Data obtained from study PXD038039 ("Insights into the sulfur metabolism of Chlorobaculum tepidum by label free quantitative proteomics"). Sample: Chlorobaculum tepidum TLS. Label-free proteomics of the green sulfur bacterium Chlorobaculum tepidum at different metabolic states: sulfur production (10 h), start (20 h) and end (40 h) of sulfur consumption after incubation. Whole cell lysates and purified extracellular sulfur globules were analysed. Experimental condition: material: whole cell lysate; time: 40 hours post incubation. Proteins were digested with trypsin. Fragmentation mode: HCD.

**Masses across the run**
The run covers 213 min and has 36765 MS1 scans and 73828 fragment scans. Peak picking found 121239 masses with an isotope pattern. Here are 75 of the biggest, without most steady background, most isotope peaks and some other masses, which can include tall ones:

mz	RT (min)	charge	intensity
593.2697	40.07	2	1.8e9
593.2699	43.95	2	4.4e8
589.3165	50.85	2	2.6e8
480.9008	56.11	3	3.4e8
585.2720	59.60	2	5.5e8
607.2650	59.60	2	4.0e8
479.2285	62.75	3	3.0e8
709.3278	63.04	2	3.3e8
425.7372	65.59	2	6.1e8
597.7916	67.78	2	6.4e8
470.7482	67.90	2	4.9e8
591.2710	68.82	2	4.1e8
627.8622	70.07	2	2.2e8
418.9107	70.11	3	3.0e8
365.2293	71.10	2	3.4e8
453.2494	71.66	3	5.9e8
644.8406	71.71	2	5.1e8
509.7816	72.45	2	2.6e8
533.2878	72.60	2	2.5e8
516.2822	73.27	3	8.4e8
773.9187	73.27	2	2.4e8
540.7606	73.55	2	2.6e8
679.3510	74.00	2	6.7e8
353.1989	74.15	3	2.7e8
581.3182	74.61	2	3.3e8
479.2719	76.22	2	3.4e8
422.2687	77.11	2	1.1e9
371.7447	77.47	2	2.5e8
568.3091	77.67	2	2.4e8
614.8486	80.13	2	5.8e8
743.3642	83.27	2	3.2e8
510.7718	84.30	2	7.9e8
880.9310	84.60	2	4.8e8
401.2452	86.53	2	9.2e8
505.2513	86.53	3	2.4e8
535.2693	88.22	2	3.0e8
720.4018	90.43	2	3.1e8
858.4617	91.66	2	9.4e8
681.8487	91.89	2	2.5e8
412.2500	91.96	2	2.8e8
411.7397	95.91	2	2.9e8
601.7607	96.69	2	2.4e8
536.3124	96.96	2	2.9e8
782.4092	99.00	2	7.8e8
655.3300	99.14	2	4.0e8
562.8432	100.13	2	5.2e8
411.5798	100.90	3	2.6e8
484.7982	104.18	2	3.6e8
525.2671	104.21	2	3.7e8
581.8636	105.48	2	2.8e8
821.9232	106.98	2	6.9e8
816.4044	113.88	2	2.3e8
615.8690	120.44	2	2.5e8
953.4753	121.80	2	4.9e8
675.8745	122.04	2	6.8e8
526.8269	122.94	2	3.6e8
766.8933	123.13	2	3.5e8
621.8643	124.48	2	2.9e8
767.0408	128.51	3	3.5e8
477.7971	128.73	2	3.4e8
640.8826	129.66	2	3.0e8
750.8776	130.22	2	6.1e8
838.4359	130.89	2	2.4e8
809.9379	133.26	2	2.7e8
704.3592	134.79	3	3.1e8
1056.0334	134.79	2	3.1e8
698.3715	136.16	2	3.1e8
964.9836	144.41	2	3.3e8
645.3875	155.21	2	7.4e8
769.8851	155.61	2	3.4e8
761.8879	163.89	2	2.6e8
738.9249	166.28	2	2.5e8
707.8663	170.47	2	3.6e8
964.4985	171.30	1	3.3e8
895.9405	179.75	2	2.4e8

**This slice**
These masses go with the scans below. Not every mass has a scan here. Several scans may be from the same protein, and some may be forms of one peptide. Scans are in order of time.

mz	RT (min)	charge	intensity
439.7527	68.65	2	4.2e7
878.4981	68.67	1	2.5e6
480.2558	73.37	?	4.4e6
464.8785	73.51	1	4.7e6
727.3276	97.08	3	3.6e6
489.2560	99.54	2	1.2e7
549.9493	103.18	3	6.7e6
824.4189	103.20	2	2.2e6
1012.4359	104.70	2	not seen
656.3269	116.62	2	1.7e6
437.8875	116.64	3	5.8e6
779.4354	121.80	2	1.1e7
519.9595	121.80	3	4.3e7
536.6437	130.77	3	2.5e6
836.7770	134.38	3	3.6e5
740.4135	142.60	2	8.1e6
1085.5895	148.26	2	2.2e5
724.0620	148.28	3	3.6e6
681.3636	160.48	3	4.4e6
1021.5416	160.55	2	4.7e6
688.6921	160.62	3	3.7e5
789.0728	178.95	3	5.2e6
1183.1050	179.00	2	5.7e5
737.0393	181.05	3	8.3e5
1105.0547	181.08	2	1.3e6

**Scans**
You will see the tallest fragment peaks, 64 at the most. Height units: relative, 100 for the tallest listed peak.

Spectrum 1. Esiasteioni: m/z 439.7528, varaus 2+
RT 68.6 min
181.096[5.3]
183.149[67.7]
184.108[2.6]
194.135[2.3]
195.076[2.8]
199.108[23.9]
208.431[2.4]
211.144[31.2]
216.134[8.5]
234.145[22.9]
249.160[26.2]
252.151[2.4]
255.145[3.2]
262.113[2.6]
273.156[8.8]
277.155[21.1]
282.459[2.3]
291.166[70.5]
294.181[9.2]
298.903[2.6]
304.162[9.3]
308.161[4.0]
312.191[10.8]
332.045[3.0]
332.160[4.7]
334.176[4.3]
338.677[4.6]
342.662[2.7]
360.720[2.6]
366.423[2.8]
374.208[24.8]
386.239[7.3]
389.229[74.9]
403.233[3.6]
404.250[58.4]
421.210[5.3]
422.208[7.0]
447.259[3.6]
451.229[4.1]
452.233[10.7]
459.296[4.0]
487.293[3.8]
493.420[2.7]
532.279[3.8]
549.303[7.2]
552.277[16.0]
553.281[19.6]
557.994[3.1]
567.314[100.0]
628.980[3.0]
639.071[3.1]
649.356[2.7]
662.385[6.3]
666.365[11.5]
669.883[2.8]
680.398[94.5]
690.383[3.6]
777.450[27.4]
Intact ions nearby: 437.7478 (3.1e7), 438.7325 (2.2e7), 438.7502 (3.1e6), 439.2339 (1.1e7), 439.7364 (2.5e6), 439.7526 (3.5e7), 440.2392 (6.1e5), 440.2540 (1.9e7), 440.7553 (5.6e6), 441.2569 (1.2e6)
Call: TPLYIGSK
Estimated probability: 99%
Peak identities:
b2-18: 181.10
int. PL-28: 183.15
b2: 199.11
int. PL: 211.14
y2-18: 216.13
y2: 234.15
int. LY-28: 249.16
y3-18: 273.16
int. LY: 277.16
y3: 291.17
b3-18: 294.18
b3: 312.19
int. YIG: 334.18
int. PLY: 374.21
y4-18: 386.24
y7^2: 389.23
y4: 404.25
int. YIGS: 421.21
int. LYIG: 447.26
int. PLYI: 487.29
y5-18: 549.30
y5: 567.31
y6-18: 662.39
y6: 680.40
y7: 777.45

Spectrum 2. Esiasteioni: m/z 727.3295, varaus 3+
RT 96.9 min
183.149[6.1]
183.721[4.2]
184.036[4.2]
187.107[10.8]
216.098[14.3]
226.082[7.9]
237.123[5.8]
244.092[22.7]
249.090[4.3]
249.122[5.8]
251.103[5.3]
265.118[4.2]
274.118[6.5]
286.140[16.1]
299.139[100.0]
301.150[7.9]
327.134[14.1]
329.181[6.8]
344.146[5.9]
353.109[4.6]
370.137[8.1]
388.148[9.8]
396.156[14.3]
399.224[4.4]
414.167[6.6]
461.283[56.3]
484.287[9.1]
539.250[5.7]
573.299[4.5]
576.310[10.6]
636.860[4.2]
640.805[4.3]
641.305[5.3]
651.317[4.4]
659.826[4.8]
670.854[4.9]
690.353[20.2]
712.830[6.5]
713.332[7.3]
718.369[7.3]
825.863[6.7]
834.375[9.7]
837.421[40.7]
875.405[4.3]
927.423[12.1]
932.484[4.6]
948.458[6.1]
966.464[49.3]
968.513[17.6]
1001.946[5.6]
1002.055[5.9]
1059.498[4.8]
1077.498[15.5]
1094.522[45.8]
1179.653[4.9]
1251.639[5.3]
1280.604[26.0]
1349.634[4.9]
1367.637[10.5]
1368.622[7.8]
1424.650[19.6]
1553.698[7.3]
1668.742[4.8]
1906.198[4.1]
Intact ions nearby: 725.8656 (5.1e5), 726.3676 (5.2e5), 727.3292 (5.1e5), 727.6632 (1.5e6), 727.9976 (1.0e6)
Call: YYSVNEGSWQEFNDGTKR
Estimated probability: 99%
Peak identities:
int. SV: 187.11
int. NE-28: 216.10
int. NE-18: 226.08
int. NE: 244.09
int. YS: 251.10
int. SW: 274.12
a2: 299.14
int. SVN: 301.15
b2: 327.13
int. NEGS: 388.15
b3-18: 396.16
b3: 414.17
y4: 461.28
y9-17^2: 539.25
y5: 576.31
y10^2: 640.81
y10^2 iso1: 641.31
y6: 690.35
y12^2: 712.83
y12^2 iso1: 713.33
y14-17^2: 825.86
y14^2: 834.38
y7: 837.42
y16^2: 927.42
y8-18: 948.46
y8: 966.46
y9-17: 1077.50
y9: 1094.52
y10: 1280.60
y11-18: 1349.63
y11: 1367.64
y12: 1424.65
y13: 1553.70

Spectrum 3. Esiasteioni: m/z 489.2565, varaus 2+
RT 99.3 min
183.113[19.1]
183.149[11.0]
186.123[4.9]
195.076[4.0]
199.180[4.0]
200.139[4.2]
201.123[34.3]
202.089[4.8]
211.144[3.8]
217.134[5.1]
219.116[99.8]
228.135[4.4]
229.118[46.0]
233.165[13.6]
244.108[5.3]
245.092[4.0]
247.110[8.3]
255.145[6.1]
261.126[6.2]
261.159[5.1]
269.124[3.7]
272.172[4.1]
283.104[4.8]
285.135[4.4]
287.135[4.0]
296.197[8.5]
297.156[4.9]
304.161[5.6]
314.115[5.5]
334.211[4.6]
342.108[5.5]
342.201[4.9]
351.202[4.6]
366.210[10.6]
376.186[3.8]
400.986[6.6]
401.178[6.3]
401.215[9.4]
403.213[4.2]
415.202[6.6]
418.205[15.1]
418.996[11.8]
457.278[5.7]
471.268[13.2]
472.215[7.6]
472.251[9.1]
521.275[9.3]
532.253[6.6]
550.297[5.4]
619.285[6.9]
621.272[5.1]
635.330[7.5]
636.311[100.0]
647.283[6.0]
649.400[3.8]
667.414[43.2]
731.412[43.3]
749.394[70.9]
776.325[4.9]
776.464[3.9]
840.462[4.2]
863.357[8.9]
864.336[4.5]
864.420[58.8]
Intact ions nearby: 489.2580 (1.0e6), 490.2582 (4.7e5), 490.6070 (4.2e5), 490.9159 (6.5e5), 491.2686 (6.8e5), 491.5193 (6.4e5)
Call: LDLFANER
Estimated probability: 99%
Peak identities:
a2: 201.12
b2: 229.12
int. LF-28: 233.17
int. LF: 261.16
y2-17: 287.14
y2: 304.16
b3: 342.20
int. DLF: 376.19
y3-17: 401.18
y3: 418.21
y4-17: 472.22
y5-17: 619.29
y5: 636.31
y6: 749.39
y7: 864.42

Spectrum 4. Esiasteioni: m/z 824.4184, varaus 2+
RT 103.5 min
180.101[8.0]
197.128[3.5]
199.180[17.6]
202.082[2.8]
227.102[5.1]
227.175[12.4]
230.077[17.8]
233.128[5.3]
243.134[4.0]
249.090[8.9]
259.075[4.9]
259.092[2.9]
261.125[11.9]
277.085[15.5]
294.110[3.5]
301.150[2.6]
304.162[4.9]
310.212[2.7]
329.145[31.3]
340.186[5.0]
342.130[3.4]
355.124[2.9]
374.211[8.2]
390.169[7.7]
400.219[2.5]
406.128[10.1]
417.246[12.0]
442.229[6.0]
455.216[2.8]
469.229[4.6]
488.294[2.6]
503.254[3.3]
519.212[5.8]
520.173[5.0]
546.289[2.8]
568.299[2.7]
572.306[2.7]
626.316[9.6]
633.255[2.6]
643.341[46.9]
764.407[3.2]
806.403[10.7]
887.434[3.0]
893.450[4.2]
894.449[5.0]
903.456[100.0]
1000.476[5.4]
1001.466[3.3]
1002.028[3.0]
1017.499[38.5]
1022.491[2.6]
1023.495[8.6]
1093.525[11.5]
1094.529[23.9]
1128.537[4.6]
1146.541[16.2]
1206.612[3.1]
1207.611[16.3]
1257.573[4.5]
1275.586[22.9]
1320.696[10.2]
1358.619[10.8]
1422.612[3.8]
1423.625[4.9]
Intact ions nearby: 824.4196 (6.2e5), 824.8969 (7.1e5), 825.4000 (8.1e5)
Call: NDVLIAEEFEQGKR
Estimated probability: 90%
Peak identities:
a2: 202.08
b2: 230.08
a3: 301.15
b3: 329.15
b4: 442.23
y4: 488.29
y6: 764.41
y7: 893.45
y8: 1022.49
y9: 1093.53
y10: 1206.61
Further peaks fit a co-eluting peptide: ILM(+15.99)EENPYPELER/2 at m/z 824.90, with b2 227.18, y2 304.16, b3 374.21, y3 417.25, b4 503.25, y4 546.29, y5 643.34, y6 806.40, y7 903.46, y8 1017.50, y9 1146.54, y10 1275.59, y11 1422.61

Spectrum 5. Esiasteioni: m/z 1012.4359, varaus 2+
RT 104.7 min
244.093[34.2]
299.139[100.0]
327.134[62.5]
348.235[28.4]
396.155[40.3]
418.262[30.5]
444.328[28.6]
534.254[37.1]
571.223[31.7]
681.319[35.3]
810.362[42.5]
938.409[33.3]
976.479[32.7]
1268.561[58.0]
Against scan 2, the neutral mass is about 156.11 Da lighter. Shared peaks include that scan's b2. Moved by the same mass: scan 2's y6 to 534.25 (y5 here), y7 to 681.32 (y6 here), y8 to 810.36 (y7 here), y9 to 938.41 (y8 here), y12 to 1268.56 (y11 here).
Call: YYSVNEGSWQEFNDGTK
Estimated probability: 90%
Peak identities:
int. NE: 244.09
a2: 299.14
b2: 327.13
b3-18: 396.16
y5: 534.25
y6: 681.32
y7: 810.36
y8: 938.41
y11: 1268.56

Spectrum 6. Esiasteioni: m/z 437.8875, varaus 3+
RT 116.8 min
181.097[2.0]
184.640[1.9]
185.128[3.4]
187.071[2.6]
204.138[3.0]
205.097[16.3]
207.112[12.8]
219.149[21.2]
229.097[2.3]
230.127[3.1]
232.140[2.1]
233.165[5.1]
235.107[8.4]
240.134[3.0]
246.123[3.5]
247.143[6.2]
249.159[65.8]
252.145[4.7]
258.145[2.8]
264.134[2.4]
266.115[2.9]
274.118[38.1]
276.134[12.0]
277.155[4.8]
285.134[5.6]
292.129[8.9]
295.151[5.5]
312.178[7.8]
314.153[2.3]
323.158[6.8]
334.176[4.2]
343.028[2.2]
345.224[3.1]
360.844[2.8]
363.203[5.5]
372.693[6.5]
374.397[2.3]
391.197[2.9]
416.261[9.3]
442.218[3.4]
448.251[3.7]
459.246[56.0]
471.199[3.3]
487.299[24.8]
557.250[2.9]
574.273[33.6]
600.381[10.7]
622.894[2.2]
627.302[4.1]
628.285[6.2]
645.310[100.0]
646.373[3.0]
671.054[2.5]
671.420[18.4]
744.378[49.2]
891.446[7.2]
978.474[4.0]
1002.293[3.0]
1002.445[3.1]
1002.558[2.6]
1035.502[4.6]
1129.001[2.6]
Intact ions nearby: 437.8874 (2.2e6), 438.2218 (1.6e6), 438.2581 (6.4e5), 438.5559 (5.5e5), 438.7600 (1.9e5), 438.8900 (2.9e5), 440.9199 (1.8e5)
Call: YIGSFVADFHR
Estimated probability: 99%
Peak identities:
int. AD: 187.07
int. SF-28: 207.11
int. FV-28: 219.15
y3^2: 230.13
int. SF: 235.11
int. IGS-18: 240.13
int. FV: 247.14
a2: 249.16
int. IGS: 258.15
int. GSF-18: 274.12
b2: 277.16
int. FH: 285.13
int. GSF: 292.13
y2-17: 295.15
y2: 312.18
y5-18^2: 314.15
y5^2: 323.16
b3: 334.18
y6^2: 372.69
int. GSFV: 391.20
y3-17: 442.22
y3: 459.25
int. ADFH: 471.20
y4-17: 557.25
y4: 574.27
y5-18: 627.30
y5-17: 628.29
y5: 645.31
y6: 744.38
y7: 891.45
y8: 978.47
y9: 1035.50

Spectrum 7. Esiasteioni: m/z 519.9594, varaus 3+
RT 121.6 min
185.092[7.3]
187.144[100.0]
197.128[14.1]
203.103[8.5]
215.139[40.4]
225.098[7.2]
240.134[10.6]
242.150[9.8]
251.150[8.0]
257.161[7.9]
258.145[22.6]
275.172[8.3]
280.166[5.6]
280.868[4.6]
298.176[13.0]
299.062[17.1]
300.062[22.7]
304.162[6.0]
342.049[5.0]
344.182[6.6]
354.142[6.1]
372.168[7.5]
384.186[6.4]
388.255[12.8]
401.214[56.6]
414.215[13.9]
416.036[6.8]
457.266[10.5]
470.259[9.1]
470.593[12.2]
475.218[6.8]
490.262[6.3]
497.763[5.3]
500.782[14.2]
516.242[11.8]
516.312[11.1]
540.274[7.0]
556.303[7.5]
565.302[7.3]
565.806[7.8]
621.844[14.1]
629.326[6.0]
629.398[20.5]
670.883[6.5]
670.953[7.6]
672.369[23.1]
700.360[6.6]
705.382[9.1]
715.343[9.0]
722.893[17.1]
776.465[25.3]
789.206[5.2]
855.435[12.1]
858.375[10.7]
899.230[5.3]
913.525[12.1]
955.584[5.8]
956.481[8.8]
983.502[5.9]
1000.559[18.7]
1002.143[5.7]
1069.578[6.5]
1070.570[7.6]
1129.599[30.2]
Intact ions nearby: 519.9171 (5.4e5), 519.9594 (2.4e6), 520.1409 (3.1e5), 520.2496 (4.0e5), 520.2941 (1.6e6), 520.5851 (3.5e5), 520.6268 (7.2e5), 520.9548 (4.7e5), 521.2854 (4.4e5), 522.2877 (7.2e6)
Call: LTTIESHFLQLQK
Estimated probability: 99%
Peak identities:
int. TT-18: 185.09
a2: 187.14
b2-18: 197.13
int. TT: 203.10
b2: 215.14
int. SH: 225.10
int. LQ: 242.15
y2-18: 257.16
y2-17: 258.15
y2: 275.17
b3-18: 298.18
int. TIE: 344.18
int. ESH: 354.14
int. SHF: 372.17
y3: 388.26
y7^2: 457.27
y8^2: 500.78
y4: 516.31
y9-18^2: 556.30
y9^2: 565.30
y9^2 iso1: 565.81
y10^2: 621.84
y5: 629.40
y11^2: 672.37
y12^2: 722.89
y6: 776.47
y7: 913.53
y8: 1000.56
y9: 1129.60
Further peaks fit a co-eluting peptide: LHYWEEALDPER/3 at m/z 519.92, with b2 251.15, y2 304.16, y3 401.21, b3 414.22, y4 516.24, y5 629.33, y6 700.36, b6 858.38

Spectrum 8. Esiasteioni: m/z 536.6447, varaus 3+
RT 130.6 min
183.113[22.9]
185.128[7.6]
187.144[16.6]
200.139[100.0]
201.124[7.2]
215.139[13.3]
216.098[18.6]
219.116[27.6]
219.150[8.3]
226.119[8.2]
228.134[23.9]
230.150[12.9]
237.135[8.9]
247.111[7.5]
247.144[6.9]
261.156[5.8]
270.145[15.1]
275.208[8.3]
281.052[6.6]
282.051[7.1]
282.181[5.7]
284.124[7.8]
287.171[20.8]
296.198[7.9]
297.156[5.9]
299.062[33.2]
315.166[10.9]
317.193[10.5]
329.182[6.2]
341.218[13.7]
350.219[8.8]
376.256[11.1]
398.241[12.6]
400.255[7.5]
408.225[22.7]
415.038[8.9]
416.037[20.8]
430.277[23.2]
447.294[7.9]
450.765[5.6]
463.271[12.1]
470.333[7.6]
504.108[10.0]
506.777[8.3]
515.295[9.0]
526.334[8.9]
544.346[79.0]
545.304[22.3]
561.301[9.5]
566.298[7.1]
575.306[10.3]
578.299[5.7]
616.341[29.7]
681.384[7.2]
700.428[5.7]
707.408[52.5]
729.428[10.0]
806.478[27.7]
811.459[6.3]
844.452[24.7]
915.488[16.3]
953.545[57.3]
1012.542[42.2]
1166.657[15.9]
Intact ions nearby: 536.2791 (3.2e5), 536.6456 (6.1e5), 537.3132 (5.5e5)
Call: NLLTGGVFVYPATKK
Estimated probability: 99%
Peak identities:
a2: 200.14
int. TGG: 216.10
b2: 228.13
int. PAT: 270.15
y2: 275.21
int. TGGV: 315.17
int. LTGG: 329.18
b3: 341.22
y3: 376.26
int. PATK: 398.24
y4: 447.29
y5-18: 526.33
y5: 544.35
y6: 707.41
y7: 806.48
y8: 953.55
y11: 1166.66
Further peaks fit a co-eluting peptide: M(+15.99)VLVHPADIADIAAR/3 at m/z 536.62, with b2 247.11, y3 317.19, y4 430.28, y5 545.30, y6 616.34, y7 729.43, y8 844.45, y9 915.49, y10 1012.54

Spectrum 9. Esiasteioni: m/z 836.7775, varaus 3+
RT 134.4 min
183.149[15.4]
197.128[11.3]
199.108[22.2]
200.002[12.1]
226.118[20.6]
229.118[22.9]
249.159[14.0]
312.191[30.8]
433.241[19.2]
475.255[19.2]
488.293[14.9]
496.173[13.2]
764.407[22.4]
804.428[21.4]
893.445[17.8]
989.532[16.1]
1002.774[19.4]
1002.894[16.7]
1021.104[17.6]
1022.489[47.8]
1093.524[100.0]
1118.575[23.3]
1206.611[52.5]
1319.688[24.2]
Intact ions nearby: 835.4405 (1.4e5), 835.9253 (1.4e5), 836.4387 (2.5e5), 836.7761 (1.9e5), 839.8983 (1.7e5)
Call: TPLYIGSKNDVLIAEEFEQGKR selected as M+1
Estimated probability: 90%
Peak identities:
b2: 199.11
b3: 312.19
b4: 475.26
y4: 488.29
y6: 764.41
y7: 893.45
y8: 1022.49
y9: 1093.52
y10: 1206.61
y11: 1319.69

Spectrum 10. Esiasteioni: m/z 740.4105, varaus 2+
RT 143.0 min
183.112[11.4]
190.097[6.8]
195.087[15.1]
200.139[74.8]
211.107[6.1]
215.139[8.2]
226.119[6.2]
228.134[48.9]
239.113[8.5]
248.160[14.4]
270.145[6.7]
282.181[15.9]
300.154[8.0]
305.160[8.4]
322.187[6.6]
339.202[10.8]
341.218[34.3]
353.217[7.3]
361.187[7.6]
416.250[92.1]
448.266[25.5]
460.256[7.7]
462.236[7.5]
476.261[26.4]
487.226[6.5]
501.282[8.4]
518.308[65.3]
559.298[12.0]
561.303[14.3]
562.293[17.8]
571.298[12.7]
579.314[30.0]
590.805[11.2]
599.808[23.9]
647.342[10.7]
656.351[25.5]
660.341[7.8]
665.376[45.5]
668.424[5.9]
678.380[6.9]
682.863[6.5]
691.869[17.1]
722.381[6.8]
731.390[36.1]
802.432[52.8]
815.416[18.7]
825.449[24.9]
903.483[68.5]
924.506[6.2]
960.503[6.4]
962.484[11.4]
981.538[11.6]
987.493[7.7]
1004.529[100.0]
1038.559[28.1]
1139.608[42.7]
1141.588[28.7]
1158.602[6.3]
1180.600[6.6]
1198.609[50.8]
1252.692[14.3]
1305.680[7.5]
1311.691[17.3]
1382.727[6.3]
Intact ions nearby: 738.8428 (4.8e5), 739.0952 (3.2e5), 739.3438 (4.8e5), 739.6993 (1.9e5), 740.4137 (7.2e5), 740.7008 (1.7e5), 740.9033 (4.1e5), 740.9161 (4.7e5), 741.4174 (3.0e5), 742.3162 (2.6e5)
Compared with scan 8, the neutral mass is about 128.11 Da lighter. Shared peaks include scan 8's b2 and b3. Shifted by that mass: that scan's y5 to 416.25 (y4 here), y6 to 579.31 (y5 here), y7 to 678.38 (y6 here), y8 to 825.45 (y7 here), y11 to 1038.56 (y10 here).
Call: NLLTGGVFVYPATK
Estimated probability: 99%
Peak identities:
a2: 200.14
b2-17: 211.11
b2: 228.13
y2: 248.16
int. PAT: 270.15
b3: 341.22
int. GGVF: 361.19
y4: 416.25
y5-18: 561.30
y5: 579.31
y6: 678.38
y7: 825.45
y9: 981.54
y10: 1038.56
y11: 1139.61
y12: 1252.69

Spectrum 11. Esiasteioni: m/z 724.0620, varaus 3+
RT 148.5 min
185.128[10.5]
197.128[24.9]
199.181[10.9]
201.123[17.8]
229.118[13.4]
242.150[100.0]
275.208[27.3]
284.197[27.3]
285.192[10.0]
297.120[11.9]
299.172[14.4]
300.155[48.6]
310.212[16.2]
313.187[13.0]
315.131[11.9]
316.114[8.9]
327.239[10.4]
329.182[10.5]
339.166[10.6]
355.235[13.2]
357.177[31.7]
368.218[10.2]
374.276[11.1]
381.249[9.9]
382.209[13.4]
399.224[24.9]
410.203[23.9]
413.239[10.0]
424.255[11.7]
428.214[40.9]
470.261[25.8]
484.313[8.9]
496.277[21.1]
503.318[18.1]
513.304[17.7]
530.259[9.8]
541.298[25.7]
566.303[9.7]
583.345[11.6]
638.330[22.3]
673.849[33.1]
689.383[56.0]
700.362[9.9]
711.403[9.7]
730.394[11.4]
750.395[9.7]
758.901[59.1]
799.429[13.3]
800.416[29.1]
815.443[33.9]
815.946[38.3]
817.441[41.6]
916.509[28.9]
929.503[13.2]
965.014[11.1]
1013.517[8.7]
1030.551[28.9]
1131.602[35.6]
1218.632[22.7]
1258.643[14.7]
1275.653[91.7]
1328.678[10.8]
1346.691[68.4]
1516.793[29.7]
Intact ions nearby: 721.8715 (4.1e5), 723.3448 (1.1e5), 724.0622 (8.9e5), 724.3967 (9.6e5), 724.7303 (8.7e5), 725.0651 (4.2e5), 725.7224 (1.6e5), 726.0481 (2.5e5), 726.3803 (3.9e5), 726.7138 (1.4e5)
Call: AGLADILGLAGSTNVQGEEVKK
Estimated probability: 99%
Peak identities:
int. LA: 185.13
int. DI-28: 201.12
int. DI: 229.12
b3: 242.15
y2: 275.21
int. ILG: 284.20
a4: 285.19
int. QGE-18: 297.12
int. GLAG: 299.17
int. LAD: 300.16
b4: 313.19
int. QGE: 315.13
int. GEE: 316.11
int. LAGS: 329.18
int. LGLA: 355.24
int. GLAD: 357.18
y3: 374.28
int. DILG: 399.22
b5-18: 410.20
int. LADI: 413.24
b5: 428.21
y4: 503.32
a6: 513.30
b6: 541.30
y10^2: 566.30
y12^2: 638.33
y13^2: 673.85
y6: 689.38
b8: 711.40
y14^2: 730.39
y15-17^2: 750.40
y15^2: 758.90
y7-18: 799.43
y7-17: 800.42
y16^2: 815.44
y16^2 iso1: 815.95
y7: 817.44
y8: 916.51
y18^2: 929.50
y19^2: 965.01
y9-17: 1013.52
y9: 1030.55
y10: 1131.60
y11: 1218.63
y12: 1275.65
y13-18: 1328.68
y13: 1346.69
y15: 1516.79

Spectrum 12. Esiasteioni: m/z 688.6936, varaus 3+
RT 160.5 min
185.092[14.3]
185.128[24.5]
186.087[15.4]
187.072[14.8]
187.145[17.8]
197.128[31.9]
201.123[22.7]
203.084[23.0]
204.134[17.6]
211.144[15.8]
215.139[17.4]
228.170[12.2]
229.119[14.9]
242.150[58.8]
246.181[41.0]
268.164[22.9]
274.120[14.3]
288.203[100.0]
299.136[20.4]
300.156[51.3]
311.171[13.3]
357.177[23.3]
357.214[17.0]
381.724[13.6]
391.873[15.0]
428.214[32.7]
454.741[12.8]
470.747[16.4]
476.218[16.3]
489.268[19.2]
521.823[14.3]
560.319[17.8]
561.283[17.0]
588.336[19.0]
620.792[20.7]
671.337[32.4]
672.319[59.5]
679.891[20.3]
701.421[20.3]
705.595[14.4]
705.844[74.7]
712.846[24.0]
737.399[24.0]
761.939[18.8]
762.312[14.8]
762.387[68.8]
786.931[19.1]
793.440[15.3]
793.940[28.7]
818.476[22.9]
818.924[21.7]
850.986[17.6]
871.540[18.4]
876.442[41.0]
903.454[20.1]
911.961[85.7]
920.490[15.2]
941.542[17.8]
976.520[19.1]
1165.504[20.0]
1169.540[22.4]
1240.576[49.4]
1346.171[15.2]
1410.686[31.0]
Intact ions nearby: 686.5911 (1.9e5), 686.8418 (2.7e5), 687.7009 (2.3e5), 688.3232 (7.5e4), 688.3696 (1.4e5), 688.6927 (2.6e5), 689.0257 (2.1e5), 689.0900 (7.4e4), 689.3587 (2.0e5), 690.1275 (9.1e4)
Call: AGLADILGLAGSTNVQGEEVK and a sodium ion in place of a proton (+21.982 Da), position not fixed by the fragments
Estimated probability: 40%
Also possible: something unlisted (confidence 60%)
Peak identities:
y2-18: 228.17
b3: 242.15
y2: 246.18
int. LAD: 300.16
int. GLAD: 357.18
y3-18: 357.21
b5: 428.21
y12^2: 620.79
y14^2: 705.84
y15^2: 762.39
y16^2: 818.92
y17^2: 876.44
y18-17^2: 903.45
y18^2: 911.96
y11: 1169.54
y12: 1240.58
y14: 1410.69

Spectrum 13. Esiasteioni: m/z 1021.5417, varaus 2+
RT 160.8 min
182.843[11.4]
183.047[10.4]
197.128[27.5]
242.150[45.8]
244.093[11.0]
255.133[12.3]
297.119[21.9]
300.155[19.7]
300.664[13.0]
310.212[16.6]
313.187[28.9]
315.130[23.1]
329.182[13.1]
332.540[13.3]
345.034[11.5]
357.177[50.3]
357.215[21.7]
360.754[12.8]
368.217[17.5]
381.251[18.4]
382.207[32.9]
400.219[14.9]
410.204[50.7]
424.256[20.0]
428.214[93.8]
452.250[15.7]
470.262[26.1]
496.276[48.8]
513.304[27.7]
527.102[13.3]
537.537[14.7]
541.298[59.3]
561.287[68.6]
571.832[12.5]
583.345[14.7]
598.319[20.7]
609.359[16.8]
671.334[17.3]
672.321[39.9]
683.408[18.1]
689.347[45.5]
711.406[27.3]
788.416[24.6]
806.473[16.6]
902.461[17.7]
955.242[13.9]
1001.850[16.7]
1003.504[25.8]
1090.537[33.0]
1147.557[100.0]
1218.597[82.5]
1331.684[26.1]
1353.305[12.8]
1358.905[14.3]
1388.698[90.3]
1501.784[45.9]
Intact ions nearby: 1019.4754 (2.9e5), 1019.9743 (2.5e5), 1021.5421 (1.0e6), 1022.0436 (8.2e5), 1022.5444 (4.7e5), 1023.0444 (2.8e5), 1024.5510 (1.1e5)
Relative to scan 11, this peptide measures about 128.10 Da lighter. The peaks in common include that scan's b3, b4, b5, b6 and b8. Moved by the same mass: that scan's y6 to 561.29 (y5 here), y7 to 689.35 (y6 here), y8 to 788.42 (y7 here), y9 to 902.46 (y8 here), y10 to 1003.50 (y9 here).
Call: AGLADILGLAGSTNVQGEEVK
Estimated probability: 99%
Peak identities:
b3: 242.15
int. QGE-18: 297.12
int. LAD: 300.16
b4: 313.19
int. QGE: 315.13
int. LAGS: 329.18
int. GLAD: 357.18
y3-18: 357.22
a5: 400.22
b5-18: 410.20
b5: 428.21
a6: 513.30
b6: 541.30
y5: 561.29
y6-18: 671.33
y6-17: 672.32
a8: 683.41
y6: 689.35
b8: 711.41
y7: 788.42
b9-18: 806.47
y8: 902.46
y9: 1003.50
y10: 1090.54
y11: 1147.56
y12: 1218.60
y13: 1331.68
y14: 1388.70
y15: 1501.78

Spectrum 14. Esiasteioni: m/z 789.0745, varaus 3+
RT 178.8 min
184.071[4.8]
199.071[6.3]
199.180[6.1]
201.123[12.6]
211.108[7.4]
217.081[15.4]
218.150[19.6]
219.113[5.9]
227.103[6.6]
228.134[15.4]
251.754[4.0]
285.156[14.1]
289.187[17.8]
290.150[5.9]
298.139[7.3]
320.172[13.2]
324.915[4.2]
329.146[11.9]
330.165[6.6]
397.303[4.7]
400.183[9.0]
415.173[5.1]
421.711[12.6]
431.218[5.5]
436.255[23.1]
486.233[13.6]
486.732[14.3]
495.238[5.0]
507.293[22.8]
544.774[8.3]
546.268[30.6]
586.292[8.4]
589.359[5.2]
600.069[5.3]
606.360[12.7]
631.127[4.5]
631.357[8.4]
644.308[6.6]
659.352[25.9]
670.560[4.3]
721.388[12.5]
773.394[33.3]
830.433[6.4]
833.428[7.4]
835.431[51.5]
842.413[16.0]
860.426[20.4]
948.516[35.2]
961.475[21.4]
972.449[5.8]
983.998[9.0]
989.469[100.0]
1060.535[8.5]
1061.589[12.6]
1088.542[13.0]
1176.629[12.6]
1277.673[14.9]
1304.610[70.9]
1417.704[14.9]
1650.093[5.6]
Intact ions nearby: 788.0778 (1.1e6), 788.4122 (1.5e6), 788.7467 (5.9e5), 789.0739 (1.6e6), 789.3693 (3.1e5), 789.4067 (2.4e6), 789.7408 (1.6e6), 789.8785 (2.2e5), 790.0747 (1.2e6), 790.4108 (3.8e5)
Call: RYPEINSEVTDLLNDVAFAAK
Estimated probability: 99%
Peak identities:
int. SE-18: 199.07
y2-17: 201.12
int. SE: 217.08
y2: 218.15
int. AF: 219.11
int. PE: 227.10
int. IN: 228.13
y3: 289.19
int. AFA: 290.15
b2: 320.17
int. NDV: 329.15
int. EVT: 330.17
int. NDVA: 400.18
b7-18^2: 421.71
y4: 436.26
b8-18^2: 486.23
b8-18^2 iso1: 486.73
b8^2: 495.24
y5: 507.29
b9^2: 544.77
b4: 546.27
b10-18^2: 586.29
y6: 606.36
a5: 631.36
b5: 659.35
y7: 721.39
b6: 773.39
y8: 835.43
b7-18: 842.41
b7: 860.43
y9: 948.52
a8: 961.48
b8-17: 972.45
b8: 989.47
a9: 1060.54
b9: 1088.54
y11: 1176.63
y12: 1277.67
b11: 1304.61
b12: 1417.70

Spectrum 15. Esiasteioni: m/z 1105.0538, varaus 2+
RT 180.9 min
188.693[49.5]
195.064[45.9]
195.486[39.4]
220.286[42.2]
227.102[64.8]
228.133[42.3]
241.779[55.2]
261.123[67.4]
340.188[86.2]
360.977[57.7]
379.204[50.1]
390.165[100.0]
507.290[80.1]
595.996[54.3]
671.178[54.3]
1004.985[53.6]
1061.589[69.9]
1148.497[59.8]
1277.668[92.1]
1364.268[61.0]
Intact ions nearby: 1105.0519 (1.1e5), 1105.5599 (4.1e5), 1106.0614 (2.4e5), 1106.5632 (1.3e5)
Against scan 14, the neutral mass is about 156.11 Da lighter. Recurring here: that scan's y5 and y12. Moved by the same mass: that scan's b4 to 390.17 (b3 here), b11 to 1148.50 (b10 here).
Call: YPEINSEVTDLLNDVAFAAK
Estimated probability: 90%
Peak identities:
b2: 261.12
b3: 390.17
y5: 507.29
y10: 1061.59
b10: 1148.50
y12: 1277.67

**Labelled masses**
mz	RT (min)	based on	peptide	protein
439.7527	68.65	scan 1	TPLYIGSK	fbp
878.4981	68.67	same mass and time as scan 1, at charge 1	TPLYIGSK	fbp
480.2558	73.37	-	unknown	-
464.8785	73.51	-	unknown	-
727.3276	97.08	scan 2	YYSVNEGSWQEFNDGTKR	fbp
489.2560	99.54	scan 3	LDLFANER	fbp
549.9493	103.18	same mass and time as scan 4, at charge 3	NDVLIAEEFEQGKR	fbp
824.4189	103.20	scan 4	NDVLIAEEFEQGKR	fbp
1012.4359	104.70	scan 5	YYSVNEGSWQEFNDGTK	fbp
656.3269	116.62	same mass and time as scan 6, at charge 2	YIGSFVADFHR	fbp
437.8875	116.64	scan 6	YIGSFVADFHR	fbp
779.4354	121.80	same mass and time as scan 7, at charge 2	LTTIESHFLQLQK	fbp
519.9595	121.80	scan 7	LTTIESHFLQLQK	fbp
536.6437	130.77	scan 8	NLLTGGVFVYPATKK	fbp
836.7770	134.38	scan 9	TPLYIGSKNDVLIAEEFEQGKR selected as M+1	fbp
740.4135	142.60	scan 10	NLLTGGVFVYPATK	fbp
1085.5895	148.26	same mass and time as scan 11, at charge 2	AGLADILGLAGSTNVQGEEVKK	fbp
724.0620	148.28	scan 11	AGLADILGLAGSTNVQGEEVKK	fbp
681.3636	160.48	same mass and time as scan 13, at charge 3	AGLADILGLAGSTNVQGEEVK	fbp
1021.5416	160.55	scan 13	AGLADILGLAGSTNVQGEEVK	fbp
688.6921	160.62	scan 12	AGLADILGLAGSTNVQGEEVK plus a sodium ion in place of a proton (+21.982 Da), site not determined (only a guess)	fbp, if the peptide is right
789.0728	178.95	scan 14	RYPEINSEVTDLLNDVAFAAK	fbp
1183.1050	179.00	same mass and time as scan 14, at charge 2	RYPEINSEVTDLLNDVAFAAK	fbp
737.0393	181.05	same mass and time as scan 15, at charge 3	YPEINSEVTDLLNDVAFAAK	fbp
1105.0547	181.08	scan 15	YPEINSEVTDLLNDVAFAAK	fbp

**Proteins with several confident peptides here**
- Scans 1, 2, 3, 4, 5, 6, 7, 8, 9, 10, 11, 13, 14 and 15: 14 peptides of Fructose-1,6-bisphosphatase class 1 (fbp, Q8KFG8). These scans cover residues 4-37, 46-75, 205-222, 242-267 and 312-333 of its 333 residues. Scan 12 may belong here too.